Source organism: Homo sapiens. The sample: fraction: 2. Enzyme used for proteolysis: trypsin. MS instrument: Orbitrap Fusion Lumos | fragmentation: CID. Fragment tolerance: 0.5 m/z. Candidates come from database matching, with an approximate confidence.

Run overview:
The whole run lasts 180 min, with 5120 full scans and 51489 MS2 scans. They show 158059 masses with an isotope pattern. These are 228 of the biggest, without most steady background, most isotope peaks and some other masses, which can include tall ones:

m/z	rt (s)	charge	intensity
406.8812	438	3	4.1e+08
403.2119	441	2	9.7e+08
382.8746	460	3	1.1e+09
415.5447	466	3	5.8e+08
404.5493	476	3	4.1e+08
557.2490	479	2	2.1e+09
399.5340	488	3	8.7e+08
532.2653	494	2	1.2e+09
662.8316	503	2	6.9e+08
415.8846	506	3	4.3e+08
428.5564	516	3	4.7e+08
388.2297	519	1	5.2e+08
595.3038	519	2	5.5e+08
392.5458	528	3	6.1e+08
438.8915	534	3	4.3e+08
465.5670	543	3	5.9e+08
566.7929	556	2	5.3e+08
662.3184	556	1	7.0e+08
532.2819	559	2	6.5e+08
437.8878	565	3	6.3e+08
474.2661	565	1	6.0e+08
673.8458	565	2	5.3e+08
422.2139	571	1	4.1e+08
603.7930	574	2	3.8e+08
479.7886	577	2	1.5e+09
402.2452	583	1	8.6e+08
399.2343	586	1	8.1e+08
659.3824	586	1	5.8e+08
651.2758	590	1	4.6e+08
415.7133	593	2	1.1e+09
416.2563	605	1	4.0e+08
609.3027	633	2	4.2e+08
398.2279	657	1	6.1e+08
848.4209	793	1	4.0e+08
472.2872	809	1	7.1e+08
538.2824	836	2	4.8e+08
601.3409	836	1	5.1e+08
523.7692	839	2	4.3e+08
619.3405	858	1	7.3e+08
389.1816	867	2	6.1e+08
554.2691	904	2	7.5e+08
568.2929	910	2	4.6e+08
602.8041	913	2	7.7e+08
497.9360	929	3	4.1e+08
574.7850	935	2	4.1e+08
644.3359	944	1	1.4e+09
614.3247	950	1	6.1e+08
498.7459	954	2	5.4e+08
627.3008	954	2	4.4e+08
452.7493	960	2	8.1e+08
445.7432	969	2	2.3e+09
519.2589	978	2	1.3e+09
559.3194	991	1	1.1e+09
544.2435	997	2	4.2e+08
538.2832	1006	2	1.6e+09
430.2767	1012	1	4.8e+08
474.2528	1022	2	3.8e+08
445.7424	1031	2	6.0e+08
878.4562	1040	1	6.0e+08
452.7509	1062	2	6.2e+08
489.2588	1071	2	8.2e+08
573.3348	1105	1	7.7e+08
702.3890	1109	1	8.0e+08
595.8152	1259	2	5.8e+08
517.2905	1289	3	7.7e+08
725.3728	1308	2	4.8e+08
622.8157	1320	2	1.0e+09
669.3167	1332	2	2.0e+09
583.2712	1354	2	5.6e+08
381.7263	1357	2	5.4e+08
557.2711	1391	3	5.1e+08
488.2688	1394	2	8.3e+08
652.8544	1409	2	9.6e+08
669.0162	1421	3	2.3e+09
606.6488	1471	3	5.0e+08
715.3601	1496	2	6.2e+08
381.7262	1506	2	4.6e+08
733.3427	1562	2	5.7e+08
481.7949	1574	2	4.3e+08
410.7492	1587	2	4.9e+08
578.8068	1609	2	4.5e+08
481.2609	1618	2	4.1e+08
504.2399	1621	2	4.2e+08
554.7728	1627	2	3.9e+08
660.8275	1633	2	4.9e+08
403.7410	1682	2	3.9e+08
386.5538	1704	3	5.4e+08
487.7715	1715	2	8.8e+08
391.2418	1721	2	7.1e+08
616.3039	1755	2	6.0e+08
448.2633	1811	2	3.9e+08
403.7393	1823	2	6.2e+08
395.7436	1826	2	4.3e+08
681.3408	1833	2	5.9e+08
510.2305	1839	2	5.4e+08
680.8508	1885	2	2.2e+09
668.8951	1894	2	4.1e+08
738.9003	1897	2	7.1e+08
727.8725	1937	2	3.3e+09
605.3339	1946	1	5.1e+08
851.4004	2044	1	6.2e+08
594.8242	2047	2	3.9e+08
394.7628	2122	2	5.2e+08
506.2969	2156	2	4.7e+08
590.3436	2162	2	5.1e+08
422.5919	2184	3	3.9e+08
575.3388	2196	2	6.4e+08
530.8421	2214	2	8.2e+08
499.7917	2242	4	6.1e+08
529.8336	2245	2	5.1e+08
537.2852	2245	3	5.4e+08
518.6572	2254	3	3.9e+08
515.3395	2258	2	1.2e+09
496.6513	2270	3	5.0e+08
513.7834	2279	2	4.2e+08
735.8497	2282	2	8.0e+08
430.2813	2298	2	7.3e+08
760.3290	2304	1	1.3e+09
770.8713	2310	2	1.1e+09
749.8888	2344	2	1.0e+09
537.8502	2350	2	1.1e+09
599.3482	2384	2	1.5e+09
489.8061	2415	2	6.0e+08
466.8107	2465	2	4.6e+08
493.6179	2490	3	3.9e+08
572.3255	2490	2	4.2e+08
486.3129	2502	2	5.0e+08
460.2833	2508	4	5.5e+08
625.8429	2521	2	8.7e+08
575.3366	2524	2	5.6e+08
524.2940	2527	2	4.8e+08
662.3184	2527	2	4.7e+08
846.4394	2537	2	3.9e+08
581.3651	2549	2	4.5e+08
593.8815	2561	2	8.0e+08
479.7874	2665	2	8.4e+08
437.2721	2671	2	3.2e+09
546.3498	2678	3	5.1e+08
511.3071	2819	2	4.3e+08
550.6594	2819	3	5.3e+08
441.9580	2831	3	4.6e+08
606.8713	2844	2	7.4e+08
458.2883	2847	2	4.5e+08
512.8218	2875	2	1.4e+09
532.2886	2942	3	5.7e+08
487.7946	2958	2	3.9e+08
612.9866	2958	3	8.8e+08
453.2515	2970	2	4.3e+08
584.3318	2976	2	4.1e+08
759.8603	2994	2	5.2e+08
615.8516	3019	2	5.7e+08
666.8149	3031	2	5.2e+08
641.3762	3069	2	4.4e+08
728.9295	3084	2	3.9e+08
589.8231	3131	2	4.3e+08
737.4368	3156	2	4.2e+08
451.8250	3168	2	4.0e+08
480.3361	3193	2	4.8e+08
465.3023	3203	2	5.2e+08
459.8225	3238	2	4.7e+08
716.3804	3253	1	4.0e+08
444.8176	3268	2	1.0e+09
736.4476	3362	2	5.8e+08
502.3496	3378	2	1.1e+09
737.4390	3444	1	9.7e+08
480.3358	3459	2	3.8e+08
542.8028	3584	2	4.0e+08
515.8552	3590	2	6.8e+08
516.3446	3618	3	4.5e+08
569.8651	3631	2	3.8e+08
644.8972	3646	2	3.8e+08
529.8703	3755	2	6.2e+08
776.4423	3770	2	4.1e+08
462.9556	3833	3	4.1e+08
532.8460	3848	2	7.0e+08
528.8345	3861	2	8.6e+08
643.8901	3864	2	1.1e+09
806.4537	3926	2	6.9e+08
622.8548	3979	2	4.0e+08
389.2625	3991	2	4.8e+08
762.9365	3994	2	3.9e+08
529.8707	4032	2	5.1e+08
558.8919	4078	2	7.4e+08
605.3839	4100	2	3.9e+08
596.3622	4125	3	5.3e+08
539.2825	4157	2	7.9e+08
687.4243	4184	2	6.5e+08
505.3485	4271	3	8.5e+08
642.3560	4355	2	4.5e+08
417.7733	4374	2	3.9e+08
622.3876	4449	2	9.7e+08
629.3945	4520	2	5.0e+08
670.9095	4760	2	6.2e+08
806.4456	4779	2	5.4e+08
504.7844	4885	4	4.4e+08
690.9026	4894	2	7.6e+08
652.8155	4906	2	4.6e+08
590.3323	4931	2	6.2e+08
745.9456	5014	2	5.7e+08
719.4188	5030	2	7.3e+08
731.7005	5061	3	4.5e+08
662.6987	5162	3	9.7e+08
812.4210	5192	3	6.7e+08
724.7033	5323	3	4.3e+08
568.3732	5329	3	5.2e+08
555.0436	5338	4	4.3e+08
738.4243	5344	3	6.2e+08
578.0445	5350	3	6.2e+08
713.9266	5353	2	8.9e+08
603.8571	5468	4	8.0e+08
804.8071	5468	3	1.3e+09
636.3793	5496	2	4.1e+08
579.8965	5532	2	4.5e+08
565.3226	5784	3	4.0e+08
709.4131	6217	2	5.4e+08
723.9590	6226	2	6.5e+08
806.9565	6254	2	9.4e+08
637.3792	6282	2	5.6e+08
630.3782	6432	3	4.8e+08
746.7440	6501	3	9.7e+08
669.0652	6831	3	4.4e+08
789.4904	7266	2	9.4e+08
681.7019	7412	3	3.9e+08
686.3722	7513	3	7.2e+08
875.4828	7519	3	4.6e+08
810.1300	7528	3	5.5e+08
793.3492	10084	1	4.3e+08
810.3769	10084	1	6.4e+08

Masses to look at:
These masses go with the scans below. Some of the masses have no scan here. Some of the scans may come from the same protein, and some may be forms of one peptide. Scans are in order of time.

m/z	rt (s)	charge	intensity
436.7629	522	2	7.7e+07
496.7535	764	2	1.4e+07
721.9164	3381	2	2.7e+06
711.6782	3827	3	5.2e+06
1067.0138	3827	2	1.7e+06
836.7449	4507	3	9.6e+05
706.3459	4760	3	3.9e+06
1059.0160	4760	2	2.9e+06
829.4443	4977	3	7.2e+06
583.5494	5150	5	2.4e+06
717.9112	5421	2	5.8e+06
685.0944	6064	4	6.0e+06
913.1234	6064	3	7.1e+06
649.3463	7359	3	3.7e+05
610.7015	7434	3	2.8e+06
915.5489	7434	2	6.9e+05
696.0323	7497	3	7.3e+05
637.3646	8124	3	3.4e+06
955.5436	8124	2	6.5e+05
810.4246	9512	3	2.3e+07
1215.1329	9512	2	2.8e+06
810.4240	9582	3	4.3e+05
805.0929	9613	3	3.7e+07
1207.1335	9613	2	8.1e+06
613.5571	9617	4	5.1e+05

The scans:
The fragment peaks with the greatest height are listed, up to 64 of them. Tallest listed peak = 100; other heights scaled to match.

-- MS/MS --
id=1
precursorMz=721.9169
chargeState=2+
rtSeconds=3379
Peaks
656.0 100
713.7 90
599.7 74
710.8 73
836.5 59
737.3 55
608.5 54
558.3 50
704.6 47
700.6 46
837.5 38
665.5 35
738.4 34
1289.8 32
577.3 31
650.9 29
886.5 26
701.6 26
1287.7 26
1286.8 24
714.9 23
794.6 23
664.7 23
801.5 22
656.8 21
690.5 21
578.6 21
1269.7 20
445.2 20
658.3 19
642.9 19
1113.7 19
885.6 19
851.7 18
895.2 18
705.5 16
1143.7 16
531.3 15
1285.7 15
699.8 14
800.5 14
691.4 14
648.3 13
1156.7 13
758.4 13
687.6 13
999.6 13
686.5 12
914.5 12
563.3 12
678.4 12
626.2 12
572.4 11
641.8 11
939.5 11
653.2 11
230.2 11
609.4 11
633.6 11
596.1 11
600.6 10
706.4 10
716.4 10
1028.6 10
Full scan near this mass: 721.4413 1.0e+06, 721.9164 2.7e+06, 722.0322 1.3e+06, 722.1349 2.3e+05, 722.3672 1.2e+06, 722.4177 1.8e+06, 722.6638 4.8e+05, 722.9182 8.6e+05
Rank 1: [+229.1629]-TNIQNLNQLR
Assignment confidence: probable, 90%
Lower-ranked matches: none close
Annotated peaks:
445.2  b2
558.3  b3
658.3  a4
686.5  b4
713.7  prec-NH3^2
800.5  b5
885.6  y7

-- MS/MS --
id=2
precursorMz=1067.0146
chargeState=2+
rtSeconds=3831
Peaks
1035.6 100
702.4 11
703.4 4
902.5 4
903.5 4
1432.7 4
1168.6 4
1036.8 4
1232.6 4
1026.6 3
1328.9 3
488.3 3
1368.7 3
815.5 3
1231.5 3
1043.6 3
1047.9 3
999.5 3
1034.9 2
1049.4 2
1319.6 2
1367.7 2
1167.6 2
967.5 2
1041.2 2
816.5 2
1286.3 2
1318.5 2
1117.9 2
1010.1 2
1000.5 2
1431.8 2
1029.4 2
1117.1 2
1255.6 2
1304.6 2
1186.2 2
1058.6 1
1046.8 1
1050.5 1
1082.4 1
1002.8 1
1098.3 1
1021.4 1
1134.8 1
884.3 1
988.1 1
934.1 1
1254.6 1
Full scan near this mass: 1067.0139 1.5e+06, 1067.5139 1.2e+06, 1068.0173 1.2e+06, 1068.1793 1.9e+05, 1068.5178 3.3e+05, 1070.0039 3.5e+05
Rank 1: [+229.1629]-EEVDLSPAPESEVEAM[+15.9949]R
Assignment confidence: probable, 90%
Lower-ranked matches: none close
Annotated peaks:
488.3  b2
702.4  b4
703.4  b4 13C
815.5  b5
816.5  b5 13C
902.5  b6
999.5  b7
1000.5  b7 13C
1167.6  b9
1231.5  y11

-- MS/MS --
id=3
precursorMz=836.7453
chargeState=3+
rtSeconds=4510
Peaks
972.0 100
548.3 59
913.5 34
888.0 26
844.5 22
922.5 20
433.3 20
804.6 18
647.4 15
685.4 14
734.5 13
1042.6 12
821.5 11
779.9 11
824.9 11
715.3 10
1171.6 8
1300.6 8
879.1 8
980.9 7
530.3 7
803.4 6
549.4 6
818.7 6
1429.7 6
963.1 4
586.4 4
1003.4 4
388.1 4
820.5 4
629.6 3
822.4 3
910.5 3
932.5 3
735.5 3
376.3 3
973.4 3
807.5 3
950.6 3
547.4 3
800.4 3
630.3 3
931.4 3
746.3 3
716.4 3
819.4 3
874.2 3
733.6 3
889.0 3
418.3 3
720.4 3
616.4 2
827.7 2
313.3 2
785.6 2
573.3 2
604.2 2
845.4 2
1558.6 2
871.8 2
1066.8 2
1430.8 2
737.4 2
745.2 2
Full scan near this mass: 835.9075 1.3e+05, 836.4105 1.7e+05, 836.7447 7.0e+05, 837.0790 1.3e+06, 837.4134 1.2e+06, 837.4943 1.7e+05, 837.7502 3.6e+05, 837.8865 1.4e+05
Rank 1: [+229.1629]-TSPAVDLEEEEEESSVDGK[+229.1629]
Assignment confidence: secure, 99%
Lower-ranked matches: none close
Annotated peaks:
376.3  y1
418.3  b2
433.3  y2
530.3  y3-H2O
548.3  y3
549.4  y3 13C
586.4  b4
647.4  y4
685.4  b5
715.3  b11^2
734.5  y5
735.5  y5 13C
779.9  b12^2
800.4  b6
803.4  y6-H2O
821.5  y6
822.4  y6 13C
844.5  b13^2
888.0  b14^2
913.5  b7
922.5  b15-H2O^2
931.4  b15^2
932.5  y7-H2O
950.6  y7
972.0  b16-H2O^2
980.9  b16^2
1042.6  b8
1171.6  b9
1300.6  b10
1429.7  b11
1430.8  b11 13C
1558.6  b12

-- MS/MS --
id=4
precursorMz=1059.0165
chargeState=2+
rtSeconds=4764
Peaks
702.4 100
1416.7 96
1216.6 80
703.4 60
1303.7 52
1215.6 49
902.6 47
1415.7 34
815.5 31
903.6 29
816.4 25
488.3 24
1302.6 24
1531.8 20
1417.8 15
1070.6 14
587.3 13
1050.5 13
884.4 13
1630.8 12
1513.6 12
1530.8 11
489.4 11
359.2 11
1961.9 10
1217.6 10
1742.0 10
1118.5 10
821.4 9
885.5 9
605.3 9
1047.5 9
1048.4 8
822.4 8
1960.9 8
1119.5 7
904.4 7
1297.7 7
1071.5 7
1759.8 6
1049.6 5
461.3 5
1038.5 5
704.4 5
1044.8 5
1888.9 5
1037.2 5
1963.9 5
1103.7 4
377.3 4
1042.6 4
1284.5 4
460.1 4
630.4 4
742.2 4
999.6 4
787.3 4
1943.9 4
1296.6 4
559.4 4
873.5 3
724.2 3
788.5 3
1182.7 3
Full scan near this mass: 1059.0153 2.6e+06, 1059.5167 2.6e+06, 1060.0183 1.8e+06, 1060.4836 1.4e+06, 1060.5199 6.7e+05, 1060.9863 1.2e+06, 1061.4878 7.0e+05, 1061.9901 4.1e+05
Relative to scan 2, the neutral mass is about 16.00 Da lighter. Shared peaks include scan 2's b2, b4, b5, b6 and b7. Moved by the same mass: that scan's y11 to 1215.6.
Rank 1: [+229.1629]-EEVDLSPAPESEVEAMR
Assignment confidence: secure, 99%
Lower-ranked matches: none close
Annotated peaks:
359.2  b1
377.3  y3
460.1  a2
488.3  b2
489.4  b2 13C
559.4  a3
587.3  b3
605.3  y5
702.4  b4
703.4  b4 13C
787.3  a5
815.5  b5
821.4  y7
884.4  b6-H2O
885.5  b6-H2O 13C
902.6  b6
903.6  b6 13C
999.6  b7
1042.6  a8
1047.5  y9
1070.6  b8
1071.5  b8 13C
1118.5  y10
1119.5  y10 13C
1215.6  y11
1284.5  y12-H2O
1296.6  b10
1302.6  y12
1415.7  y13
1530.8  y14

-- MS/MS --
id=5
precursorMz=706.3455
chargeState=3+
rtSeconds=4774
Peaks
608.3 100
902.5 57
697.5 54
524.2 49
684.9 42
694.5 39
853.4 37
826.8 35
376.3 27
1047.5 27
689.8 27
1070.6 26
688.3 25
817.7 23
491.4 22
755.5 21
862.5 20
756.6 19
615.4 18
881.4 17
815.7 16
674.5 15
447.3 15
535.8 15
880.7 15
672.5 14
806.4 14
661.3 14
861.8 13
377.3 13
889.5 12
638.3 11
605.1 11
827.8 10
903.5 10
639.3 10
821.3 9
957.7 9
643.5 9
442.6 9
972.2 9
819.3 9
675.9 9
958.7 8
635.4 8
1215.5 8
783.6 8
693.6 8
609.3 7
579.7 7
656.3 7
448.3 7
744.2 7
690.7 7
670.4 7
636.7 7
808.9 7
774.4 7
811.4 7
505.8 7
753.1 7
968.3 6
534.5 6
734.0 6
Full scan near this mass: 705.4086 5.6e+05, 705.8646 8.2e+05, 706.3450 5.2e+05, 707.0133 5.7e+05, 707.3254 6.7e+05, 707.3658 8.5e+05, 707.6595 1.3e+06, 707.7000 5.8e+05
The same neutral mass as scan 4, in a different charge state and at about the same time. The peaks in common include scan 4's b6, b8, y5, y7, y9 and y11.
Rank 1: [+229.1629]-EEVDLSPAPESEVEAMR
Assignment confidence: secure, 99%
Lower-ranked matches: none close
Annotated peaks:
524.2  y9^2
535.8  b8^2
605.1  y5
608.3  y11^2
806.4  b13^2 or y15-H2O^2
815.7  y15^2 or b5
821.3  y7
902.5  b6
903.5  b6 13C
972.2  b16^2
1047.5  y9
1070.6  b8
1215.5  y11

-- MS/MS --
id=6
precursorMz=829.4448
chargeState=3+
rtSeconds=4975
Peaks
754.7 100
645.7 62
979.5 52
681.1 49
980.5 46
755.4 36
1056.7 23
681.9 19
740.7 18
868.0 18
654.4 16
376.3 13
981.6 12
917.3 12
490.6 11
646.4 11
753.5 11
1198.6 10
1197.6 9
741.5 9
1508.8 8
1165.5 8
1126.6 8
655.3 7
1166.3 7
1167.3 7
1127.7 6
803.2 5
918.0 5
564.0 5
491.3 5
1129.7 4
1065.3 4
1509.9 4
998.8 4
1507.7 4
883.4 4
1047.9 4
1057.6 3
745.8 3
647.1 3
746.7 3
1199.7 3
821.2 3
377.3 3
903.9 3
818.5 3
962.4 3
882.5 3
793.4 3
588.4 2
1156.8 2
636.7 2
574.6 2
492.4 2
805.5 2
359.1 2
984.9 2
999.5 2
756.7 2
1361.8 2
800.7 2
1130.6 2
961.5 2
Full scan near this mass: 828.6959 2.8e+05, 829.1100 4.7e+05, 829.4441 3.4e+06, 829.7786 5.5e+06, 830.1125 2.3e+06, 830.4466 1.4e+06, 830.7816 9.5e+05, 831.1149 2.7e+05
Rank 1: [+229.1629]-EK[+229.1629]LGC[+57.0215]QDAFPEVYDK[+229.1629]
Assignment confidence: secure, 99%
Lower-ranked matches: none close
Annotated peaks:
376.3  y1
490.6  y6^2
564.0  y7^2
645.7  b7^2
654.4  y3
655.3  y3 13C
681.1  b8^2
753.5  y4
754.7  b9^2
882.5  y5
917.3  b12^2
961.5  y6-H2O
979.5  y6
1126.6  y7
1127.7  y7 13C
1197.6  y8
1507.7  b9

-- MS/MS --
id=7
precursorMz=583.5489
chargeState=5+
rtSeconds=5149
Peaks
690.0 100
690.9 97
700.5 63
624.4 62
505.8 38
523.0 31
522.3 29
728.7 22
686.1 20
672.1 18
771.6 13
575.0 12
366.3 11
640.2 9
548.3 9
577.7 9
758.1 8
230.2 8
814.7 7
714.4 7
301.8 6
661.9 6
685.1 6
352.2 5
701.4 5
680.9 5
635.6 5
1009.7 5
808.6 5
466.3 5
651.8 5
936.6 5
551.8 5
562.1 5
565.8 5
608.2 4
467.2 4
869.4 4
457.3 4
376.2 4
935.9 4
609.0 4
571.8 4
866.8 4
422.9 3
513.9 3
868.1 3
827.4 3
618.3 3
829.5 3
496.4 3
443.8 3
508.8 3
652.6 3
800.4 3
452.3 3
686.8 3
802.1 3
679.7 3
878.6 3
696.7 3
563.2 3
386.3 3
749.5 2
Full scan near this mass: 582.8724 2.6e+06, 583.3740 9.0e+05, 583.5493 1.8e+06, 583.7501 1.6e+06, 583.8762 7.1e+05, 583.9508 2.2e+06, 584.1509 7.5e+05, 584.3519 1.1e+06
Rank 1: [+229.1629]-RSEELSLLK[+229.1629]PSGDYFK[+229.1629]K[+229.1629]
Assignment confidence: secure, 99%
Lower-ranked matches: none close
Annotated peaks:
366.3  b4^2
376.2  y1
386.3  b1
505.8  b9^3
522.3  y4^2
523.0  b7^2
624.4  y10^3 or b13^3
700.5  y8^2
728.7  y13^3
758.1  b9^2
771.6  y14^3

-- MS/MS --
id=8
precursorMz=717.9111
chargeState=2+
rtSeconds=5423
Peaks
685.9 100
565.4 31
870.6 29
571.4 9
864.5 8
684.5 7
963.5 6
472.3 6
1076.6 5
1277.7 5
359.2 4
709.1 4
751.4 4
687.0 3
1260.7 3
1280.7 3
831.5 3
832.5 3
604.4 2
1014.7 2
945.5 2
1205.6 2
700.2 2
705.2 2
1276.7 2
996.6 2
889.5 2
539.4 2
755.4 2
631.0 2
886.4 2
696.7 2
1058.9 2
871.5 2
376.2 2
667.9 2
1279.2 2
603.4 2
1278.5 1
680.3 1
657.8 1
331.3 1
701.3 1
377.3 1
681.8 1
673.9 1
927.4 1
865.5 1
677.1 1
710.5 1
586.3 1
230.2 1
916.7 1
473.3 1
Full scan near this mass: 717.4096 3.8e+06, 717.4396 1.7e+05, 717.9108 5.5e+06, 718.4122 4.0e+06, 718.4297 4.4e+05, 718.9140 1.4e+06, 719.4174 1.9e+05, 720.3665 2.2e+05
Rank 1: [+229.1629]-ELVLADGSFVR
Assignment confidence: secure, 99%
Lower-ranked matches: none close
Annotated peaks:
359.2  b1
472.3  b2
473.3  b2 13C
565.4  y5
571.4  b3
684.5  b4
709.1  prec-H2O^2
751.4  y7
864.5  y8
865.5  y8 13C
870.6  b6
871.5  b6 13C
945.5  y9-H2O
963.5  y9
1014.7  b8
1076.6  y10
1260.7  b10

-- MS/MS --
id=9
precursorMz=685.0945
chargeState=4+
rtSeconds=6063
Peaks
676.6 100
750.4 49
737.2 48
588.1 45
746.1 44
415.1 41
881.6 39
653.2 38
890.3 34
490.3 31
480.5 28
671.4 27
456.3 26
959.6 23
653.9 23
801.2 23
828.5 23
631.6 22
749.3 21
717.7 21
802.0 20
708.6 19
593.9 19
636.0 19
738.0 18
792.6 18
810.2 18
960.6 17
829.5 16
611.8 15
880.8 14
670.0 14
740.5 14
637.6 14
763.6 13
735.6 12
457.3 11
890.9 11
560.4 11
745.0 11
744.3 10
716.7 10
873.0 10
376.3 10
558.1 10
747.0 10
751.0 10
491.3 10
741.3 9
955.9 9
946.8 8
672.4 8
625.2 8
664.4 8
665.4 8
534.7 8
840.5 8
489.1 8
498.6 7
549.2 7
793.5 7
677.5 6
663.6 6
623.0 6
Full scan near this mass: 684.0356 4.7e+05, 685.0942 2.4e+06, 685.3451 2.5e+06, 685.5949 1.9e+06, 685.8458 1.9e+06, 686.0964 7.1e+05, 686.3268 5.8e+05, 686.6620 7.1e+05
Rank 1: [+229.1629]-IIPQFMC[+57.0215]QGGDFTNHNGTGGK[+229.1629]
Assignment confidence: secure, 99%
Lower-ranked matches: none close
Annotated peaks:
376.3  y1
456.3  b2
457.3  b2 13C
490.3  y3
491.3  y3 13C
663.6  b4-H2O
664.4  b4-NH3
717.7  y12^2
746.1  y13^2
810.2  y14^2
828.5  b5
890.3  y15^2
959.6  b6
960.6  b6 13C

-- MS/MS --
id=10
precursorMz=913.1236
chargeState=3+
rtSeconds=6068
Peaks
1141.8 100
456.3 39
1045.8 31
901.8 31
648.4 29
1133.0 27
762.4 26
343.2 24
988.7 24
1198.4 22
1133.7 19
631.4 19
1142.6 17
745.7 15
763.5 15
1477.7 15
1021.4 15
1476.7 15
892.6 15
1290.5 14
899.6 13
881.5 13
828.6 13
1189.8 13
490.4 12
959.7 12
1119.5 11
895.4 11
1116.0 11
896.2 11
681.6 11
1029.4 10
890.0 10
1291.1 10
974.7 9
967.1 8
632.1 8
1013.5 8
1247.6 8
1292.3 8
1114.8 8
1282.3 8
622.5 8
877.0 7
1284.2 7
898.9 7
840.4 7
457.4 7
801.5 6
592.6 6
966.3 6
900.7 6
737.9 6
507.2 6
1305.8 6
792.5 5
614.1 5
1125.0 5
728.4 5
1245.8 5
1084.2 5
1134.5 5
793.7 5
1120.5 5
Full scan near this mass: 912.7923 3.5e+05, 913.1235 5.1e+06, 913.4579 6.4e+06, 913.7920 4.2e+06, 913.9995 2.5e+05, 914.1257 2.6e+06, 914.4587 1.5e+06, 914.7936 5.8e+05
The same neutral mass as scan 9, at another charge and at about the same time. The peaks in common include scan 9's b2, b5, b6, y3, y13^2 and y15^2.
Rank 1: [+229.1629]-IIPQFMC[+57.0215]QGGDFTNHNGTGGK[+229.1629]
Assignment confidence: secure, 99%
Lower-ranked matches: none close
Annotated peaks:
343.2  b1
456.3  b2
457.4  b2 13C
490.4  y3
507.2  y8^2
631.4  y10^2 or y5-NH3
648.4  y5
681.6  b10^2 or b4
745.7  y13^2
762.4  y6
763.5  y6 13C
828.6  b5
890.0  y15^2
899.6  y7
900.7  y7 13C
959.7  b6
988.7  b15^2
1013.5  y8
1029.4  y17^2
1045.8  b16^2
1116.0  b18-NH3^2 or b18-H2O^2
1119.5  b7
1120.5  b7 13C
1141.8  y19^2
1198.4  y20^2
1247.6  b8
1476.7  b11
1477.7  b11 13C

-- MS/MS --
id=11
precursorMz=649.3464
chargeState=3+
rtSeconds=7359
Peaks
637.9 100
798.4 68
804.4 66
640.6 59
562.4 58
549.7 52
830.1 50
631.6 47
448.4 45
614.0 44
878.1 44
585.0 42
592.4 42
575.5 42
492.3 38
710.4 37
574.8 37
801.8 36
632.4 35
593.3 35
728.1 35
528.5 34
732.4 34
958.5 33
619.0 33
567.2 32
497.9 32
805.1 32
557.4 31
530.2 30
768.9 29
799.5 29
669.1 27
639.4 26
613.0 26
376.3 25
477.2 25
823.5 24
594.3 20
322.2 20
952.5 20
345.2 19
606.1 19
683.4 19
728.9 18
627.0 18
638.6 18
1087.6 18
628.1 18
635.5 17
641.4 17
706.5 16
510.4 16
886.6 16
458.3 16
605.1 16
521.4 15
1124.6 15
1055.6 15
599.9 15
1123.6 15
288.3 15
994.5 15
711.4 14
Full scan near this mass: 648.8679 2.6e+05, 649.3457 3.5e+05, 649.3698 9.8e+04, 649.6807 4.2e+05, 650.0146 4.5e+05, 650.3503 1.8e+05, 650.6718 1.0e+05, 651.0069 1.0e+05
Rank 1: [+229.1629]-DLPQDPVELAM[+15.9949]FGLR
Assignment confidence: secure, 99%
Lower-ranked matches: none close
Annotated peaks:
288.3  y2
345.2  y3 or b1
458.3  b2
477.2  y8^2
492.3  y4
497.9  b7^2
562.4  b8^2
574.8  y10^2
619.0  b9^2
639.4  y5
683.4  b4
710.4  y6
711.4  y6 13C
728.1  b11^2
798.4  b5
799.5  b5 13C
801.8  y14^2 or b12^2
823.5  y7
830.1  b13^2
886.6  b14^2
952.5  y8
994.5  b7
1123.6  b8

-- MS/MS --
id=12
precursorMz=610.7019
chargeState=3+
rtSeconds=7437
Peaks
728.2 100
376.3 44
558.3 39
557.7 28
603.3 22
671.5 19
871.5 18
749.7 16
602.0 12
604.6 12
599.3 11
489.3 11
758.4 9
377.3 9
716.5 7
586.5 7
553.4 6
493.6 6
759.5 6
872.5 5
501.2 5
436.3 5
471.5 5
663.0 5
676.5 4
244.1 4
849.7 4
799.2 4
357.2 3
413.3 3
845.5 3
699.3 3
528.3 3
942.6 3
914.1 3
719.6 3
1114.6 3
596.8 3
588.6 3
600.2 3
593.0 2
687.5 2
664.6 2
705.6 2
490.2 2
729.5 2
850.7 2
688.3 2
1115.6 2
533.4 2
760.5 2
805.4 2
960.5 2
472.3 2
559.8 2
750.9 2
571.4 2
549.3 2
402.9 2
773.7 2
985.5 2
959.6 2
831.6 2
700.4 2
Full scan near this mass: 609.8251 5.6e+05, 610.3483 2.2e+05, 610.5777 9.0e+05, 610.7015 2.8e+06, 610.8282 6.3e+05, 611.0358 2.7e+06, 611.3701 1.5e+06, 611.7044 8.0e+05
Rank 1: [+229.1629]-LMNVAINELNIK[+229.1629]
Assignment confidence: secure, 99%
Lower-ranked matches: none close
Annotated peaks:
376.3  y1
377.3  y1 13C
436.3  b6^2
489.3  y2
490.2  y2 13C
557.7  b8^2
603.3  y3
604.6  prec-H2O^3
671.5  b10^2
687.5  b4
716.5  y4
728.2  b11^2
758.4  b5
759.5  b5 13C
845.5  y5
871.5  b6
872.5  b6 13C
959.6  y6
985.5  b7
1114.6  b8
1115.6  b8 13C

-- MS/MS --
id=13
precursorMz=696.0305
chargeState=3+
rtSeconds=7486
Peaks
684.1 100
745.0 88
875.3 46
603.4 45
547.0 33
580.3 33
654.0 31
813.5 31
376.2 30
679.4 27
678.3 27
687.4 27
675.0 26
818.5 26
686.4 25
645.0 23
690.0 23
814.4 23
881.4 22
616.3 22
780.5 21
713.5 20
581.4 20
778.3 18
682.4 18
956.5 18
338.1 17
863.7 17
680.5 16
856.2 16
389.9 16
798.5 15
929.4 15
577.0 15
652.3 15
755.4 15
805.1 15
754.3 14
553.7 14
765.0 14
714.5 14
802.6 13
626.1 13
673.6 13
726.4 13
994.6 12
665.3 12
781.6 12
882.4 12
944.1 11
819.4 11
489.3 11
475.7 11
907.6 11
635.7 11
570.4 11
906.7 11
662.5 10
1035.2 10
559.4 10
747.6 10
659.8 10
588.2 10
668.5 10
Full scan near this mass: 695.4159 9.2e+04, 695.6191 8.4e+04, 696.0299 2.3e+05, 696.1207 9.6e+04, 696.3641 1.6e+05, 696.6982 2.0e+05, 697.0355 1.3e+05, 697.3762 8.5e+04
Rank 1: [+229.1629]-EGDPGIMYLTTVELYR
Assignment confidence: secure, 99%
Lower-ranked matches: none close
Annotated peaks:
338.1  y2
547.0  b8^2
580.3  y4
603.4  b9^2
645.0  y10^2 or b10-H2O^2
654.0  b10^2
679.4  y5
745.0  b12-H2O^2
780.5  y6
781.6  y6 13C
798.5  b6
818.5  b13^2
875.3  b14^2
881.4  y7
882.4  y7 13C
929.4  b7
956.5  b15^2
994.6  y8

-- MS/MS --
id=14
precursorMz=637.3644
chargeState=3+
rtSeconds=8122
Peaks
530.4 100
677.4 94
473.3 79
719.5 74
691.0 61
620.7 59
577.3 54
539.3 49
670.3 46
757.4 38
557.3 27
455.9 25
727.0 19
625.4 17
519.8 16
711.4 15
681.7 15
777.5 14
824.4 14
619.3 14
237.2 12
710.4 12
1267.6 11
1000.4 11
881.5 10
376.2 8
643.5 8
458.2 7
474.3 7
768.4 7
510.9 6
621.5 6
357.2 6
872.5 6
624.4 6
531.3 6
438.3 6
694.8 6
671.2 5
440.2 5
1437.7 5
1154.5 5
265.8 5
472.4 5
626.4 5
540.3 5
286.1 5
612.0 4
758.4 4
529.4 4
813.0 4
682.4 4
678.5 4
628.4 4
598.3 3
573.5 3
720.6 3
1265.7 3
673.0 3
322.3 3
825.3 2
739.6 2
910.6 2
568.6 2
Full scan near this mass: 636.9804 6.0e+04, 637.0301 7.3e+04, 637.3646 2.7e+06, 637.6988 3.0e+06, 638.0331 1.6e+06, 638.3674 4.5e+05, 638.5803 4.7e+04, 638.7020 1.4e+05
Rank 1: ELETVLADEPGLLGPK[+229.1629]
Assignment confidence: probable, 90%
Lower-ranked matches: none close
Annotated peaks:
237.2  y2^2 or b4^2
265.8  y3^2
322.3  y4^2
376.2  y1
455.9  y7^2
473.3  y2
474.3  y2 13C
530.4  y3
531.3  y3 13C
577.3  y9^2 or b11^2
625.4  b12-H2O^2 or y4-H2O
643.5  y4
670.3  y11^2
691.0  b13^2
710.4  b14-H2O^2 or y12-H2O^2
719.5  y12^2 or b14^2
739.6  y5-NH3
910.6  y7
1000.4  b9
1154.5  b11
1267.6  b12
1437.7  b14

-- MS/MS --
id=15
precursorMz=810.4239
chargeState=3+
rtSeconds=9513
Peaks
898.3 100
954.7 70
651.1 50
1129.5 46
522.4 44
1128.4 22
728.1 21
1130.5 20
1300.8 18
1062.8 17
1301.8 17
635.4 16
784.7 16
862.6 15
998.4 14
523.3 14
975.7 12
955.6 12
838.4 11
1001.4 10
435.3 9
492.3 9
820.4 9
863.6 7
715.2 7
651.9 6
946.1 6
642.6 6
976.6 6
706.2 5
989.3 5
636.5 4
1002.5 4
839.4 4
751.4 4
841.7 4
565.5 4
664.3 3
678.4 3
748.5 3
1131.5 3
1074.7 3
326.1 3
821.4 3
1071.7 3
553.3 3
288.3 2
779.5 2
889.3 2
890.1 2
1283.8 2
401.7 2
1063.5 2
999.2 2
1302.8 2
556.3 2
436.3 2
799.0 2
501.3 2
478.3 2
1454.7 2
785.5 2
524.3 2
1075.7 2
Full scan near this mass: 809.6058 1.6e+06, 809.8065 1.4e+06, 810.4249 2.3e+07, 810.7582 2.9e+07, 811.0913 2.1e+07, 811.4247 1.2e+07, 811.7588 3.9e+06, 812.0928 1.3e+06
Rank 1: [+229.1629]-TM[+15.9949]ADSSYQPEVLNILSFLR
Assignment confidence: secure, 99%
Lower-ranked matches: none close
Annotated peaks:
288.3  y2
435.3  y3
436.3  y3 13C
478.3  b2
522.4  y4
523.3  y4 13C
635.4  y5
636.5  y5 13C
651.1  y11^2
664.3  b4
678.4  b10^2
715.2  y12^2
728.1  b11^2
748.5  y6
751.4  b5
784.7  b12^2
820.4  b6-H2O
821.4  b6-H2O 13C
838.4  b6
839.4  b6 13C
862.6  y7
863.6  y7 13C
898.3  b14^2
954.7  b15^2
975.7  y8
998.4  b16^2
1001.4  b7
1002.5  b7 13C
1062.8  b17-H2O^2
1071.7  b17^2
1074.7  y9
1075.7  y9 13C
1128.4  b18^2
1129.5  b8
1130.5  b8 13C
1283.8  y11-NH3
1300.8  y11
1301.8  y11 13C
1454.7  b11

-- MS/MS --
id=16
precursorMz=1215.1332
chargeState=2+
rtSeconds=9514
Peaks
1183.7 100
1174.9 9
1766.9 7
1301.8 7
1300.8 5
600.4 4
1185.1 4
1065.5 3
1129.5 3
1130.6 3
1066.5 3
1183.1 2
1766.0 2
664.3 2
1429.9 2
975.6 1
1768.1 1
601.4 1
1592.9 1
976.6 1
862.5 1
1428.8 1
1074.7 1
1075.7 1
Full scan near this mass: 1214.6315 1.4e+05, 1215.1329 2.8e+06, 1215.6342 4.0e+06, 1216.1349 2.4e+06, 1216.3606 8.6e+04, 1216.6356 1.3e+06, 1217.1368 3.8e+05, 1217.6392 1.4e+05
Same neutral mass as scan 15, at another charge and at about the same time. Shared peaks include that scan's b4, b8, y7, y8, y9 and y11.
Rank 1: [+229.1629]-TM[+15.9949]ADSSYQPEVLNILSFLR
Assignment confidence: probable, 90%
Lower-ranked matches: none close
Annotated peaks:
664.3  b4
862.5  y7
975.6  y8
1074.7  y9
1129.5  b8
1130.6  b8 13C
1300.8  y11
1428.8  y12
1766.0  y15
1766.9  a14

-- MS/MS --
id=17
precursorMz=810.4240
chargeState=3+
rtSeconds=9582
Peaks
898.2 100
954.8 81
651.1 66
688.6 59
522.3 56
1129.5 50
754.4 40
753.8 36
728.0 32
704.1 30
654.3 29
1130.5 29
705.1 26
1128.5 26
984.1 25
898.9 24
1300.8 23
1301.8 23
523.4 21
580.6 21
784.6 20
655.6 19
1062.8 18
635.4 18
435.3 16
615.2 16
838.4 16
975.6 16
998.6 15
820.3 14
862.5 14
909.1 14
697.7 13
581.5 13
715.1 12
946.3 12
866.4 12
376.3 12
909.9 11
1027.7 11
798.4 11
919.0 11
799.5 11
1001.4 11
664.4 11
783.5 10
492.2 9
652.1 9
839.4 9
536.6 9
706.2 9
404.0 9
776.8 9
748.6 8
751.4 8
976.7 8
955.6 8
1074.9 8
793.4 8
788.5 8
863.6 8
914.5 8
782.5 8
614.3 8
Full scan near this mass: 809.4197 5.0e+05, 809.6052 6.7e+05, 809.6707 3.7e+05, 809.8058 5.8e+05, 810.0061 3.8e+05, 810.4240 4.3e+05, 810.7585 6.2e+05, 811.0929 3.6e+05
Same precursor as scan 15. Recurring here: that scan's y5, y6, y7, y8, y9, y11, y11^2 and y12^2.
Rank 1: [+229.1629]-TM[+15.9949]ADSSYQPEVLNILSFLR
Assignment confidence: secure, 99%
Lower-ranked matches: none close
Annotated peaks:
435.3  y3
522.3  y4
523.4  y4 13C
635.4  y5
651.1  y11^2
664.4  b4
715.1  y12^2
728.0  b11^2
748.6  y6
751.4  b5
784.6  b12^2
838.4  b6
839.4  b6 13C
862.5  y7
863.6  y7 13C
898.2  b14^2
954.8  b15^2
975.6  y8
1001.4  b7
1074.9  y9
1129.5  b8
1130.5  b8 13C
1300.8  y11
1301.8  y11 13C

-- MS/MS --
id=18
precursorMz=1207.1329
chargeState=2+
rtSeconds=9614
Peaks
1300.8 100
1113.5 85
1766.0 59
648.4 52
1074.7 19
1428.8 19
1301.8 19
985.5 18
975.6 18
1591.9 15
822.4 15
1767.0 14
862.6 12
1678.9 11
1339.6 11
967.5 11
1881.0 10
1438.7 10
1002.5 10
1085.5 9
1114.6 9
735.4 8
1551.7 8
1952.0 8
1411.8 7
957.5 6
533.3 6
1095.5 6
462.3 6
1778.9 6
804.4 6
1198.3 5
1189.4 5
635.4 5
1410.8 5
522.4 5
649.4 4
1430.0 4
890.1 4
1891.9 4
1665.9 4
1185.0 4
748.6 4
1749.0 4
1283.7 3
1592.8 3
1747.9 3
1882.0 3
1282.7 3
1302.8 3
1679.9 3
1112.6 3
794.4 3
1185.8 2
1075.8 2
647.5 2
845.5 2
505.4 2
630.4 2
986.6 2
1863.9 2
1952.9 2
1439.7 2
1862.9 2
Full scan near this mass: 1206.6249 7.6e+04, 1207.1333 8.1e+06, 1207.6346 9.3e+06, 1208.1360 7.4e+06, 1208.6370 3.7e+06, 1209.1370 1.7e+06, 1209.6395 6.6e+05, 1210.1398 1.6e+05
Relative to scan 15, this peptide measures about 16.00 Da lighter. Recurring here: scan 15's y4, y5, y6, y7, y8, y9 and y11. Shifted by that mass: that scan's b2 to 462.3, b4 to 648.4, b5 to 735.4, b6 to 822.4, b7 to 985.5.
Rank 1: [+229.1629]-TMADSSYQPEVLNILSFLR
Assignment confidence: secure, 99%
Lower-ranked matches: none close
Annotated peaks:
462.3  b2
522.4  y4
533.3  b3
630.4  b4-H2O
635.4  y5
648.4  b4
649.4  b4 13C
735.4  b5
748.6  y6
794.4  a6
804.4  b6-H2O
822.4  b6
845.5  y7-NH3
862.6  y7
957.5  a7
967.5  b7-H2O
975.6  y8
985.5  b7
986.6  b7 13C
1074.7  y9
1075.8  y9 13C
1085.5  a8
1095.5  b8-H2O
1113.5  b8
1114.6  b8 13C
1198.3  prec-H2O^2
1282.7  y11-H2O
1283.7  y11-NH3
1300.8  y11
1301.8  y11 13C
1339.6  b10
1411.8  y12-NH3
1428.8  y12
1430.0  y12 13C
1438.7  b11
1439.7  b11 13C
1551.7  b12
1591.9  y13
1592.8  y13 13C
1665.9  b13
1678.9  y14
1679.9  y14 13C
1747.9  y15-H2O
1749.0  y15-NH3
1766.0  y15
1767.0  y15 13C
1778.9  b14
1862.9  y16-H2O
1881.0  y16
1882.0  y16 13C
1891.9  b15
1952.0  y17
1952.9  y17 13C

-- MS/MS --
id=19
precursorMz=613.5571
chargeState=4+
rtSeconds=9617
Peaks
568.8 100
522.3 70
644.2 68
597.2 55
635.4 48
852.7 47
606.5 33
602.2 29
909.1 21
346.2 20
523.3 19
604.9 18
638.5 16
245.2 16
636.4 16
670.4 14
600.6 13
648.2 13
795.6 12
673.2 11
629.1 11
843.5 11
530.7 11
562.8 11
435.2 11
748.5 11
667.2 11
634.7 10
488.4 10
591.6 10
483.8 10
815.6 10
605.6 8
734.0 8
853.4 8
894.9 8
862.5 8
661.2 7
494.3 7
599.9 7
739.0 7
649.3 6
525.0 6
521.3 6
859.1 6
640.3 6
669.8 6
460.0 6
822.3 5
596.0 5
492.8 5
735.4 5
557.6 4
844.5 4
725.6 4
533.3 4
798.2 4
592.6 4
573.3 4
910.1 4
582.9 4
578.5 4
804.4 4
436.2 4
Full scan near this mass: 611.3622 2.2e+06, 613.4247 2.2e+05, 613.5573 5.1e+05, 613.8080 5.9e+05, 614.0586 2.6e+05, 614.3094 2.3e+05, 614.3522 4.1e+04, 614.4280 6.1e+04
Relative to scan 18, the neutral mass is about 37.95 Da heavier. Recurring here: scan 18's b3, b4, b5, b6, y4, y5, y6 and y7.
Rank 1: [+229.1629]-TMADSSYQPEVLNILSFLR plus a calcium ion in place of two protons (+37.947 Da), site not determined
Assignment confidence: probable, 90%
Lower-ranked matches: none close
Annotated peaks:
435.2  y3
436.2  y3 13C
488.4  y8^2
522.3  y4
523.3  y4 13C
533.3  b3
635.4  y5
636.4  y5 13C
648.2  b4
649.3  b4 13C
669.8  y11^2
734.0  y12^2
735.4  b5
739.0  b11^2
748.5  y6
795.6  b12^2
804.4  b6-H2O
815.6  y13^2
822.3  b6
843.5  b13-H2O^2
852.7  b13^2
859.1  y14^2
862.5  y7
909.1  b14^2

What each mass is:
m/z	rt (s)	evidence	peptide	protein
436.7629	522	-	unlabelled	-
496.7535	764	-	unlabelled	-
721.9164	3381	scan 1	[+229.1629]-TNIQNLNQLR	AKAP9
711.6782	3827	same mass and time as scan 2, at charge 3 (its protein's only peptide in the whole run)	[+229.1629]-EEVDLSPAPESEVEAM[+15.9949]R	AAR2 (rests on one peptide)
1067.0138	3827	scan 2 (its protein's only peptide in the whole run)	[+229.1629]-EEVDLSPAPESEVEAM[+15.9949]R	AAR2 (rests on one peptide)
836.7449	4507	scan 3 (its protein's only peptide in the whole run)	[+229.1629]-TSPAVDLEEEEEESSVDGK[+229.1629]	PLEKHG5 (rests on one peptide)
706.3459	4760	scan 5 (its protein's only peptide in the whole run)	[+229.1629]-EEVDLSPAPESEVEAMR	AAR2 (rests on one peptide)
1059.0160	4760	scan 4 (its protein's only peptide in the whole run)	[+229.1629]-EEVDLSPAPESEVEAMR	AAR2 (rests on one peptide)
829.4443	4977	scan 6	[+229.1629]-EK[+229.1629]LGC[+57.0215]QDAFPEVYDK[+229.1629]	DHCR24
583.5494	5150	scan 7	[+229.1629]-RSEELSLLK[+229.1629]PSGDYFK[+229.1629]K[+229.1629]	FERMT1
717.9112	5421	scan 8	[+229.1629]-ELVLADGSFVR	DHCR24
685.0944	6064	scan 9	[+229.1629]-IIPQFMC[+57.0215]QGGDFTNHNGTGGK[+229.1629]	PPIE
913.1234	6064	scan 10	[+229.1629]-IIPQFMC[+57.0215]QGGDFTNHNGTGGK[+229.1629]	PPIE
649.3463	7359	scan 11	[+229.1629]-DLPQDPVELAM[+15.9949]FGLR	ECSIT
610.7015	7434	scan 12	[+229.1629]-LMNVAINELNIK[+229.1629]	AKAP9
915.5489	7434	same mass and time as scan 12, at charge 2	[+229.1629]-LMNVAINELNIK[+229.1629]	AKAP9
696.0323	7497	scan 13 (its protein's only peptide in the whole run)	[+229.1629]-EGDPGIMYLTTVELYR	KIF18B (rests on one peptide)
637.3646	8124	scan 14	ELETVLADEPGLLGPK[+229.1629]	NCKAP1L
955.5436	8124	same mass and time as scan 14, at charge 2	ELETVLADEPGLLGPK[+229.1629]	NCKAP1L
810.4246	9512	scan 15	[+229.1629]-TM[+15.9949]ADSSYQPEVLNILSFLR	FERMT1
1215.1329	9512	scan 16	[+229.1629]-TM[+15.9949]ADSSYQPEVLNILSFLR	FERMT1
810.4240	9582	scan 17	[+229.1629]-TM[+15.9949]ADSSYQPEVLNILSFLR	FERMT1
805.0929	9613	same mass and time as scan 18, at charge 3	[+229.1629]-TMADSSYQPEVLNILSFLR	FERMT1
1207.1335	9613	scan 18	[+229.1629]-TMADSSYQPEVLNILSFLR	FERMT1
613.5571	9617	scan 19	[+229.1629]-TMADSSYQPEVLNILSFLR, carrying a calcium ion in place of two protons (+37.947 Da) at an undetermined site	FERMT1

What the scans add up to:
- Scans 1 and 12: 2 peptides of A-kinase anchor protein 9 (AKAP9, Q99996). These scans cover residues 490-501 and 2584-2593 of its 3907 residues.
- Scans 6 and 8: 2 peptides of Delta(24)-sterol reductase (DHCR24, Q15392). These scans cover residues 191-201 and 495-509 of its 516 residues.
- Scans 7, 15, 16, 17, 18 and 19: 2 peptides of Fermitin family homolog 1 (FERMT1, Q9BQL6). These scans cover residues 132-148 and 476-494 of its 677 residues.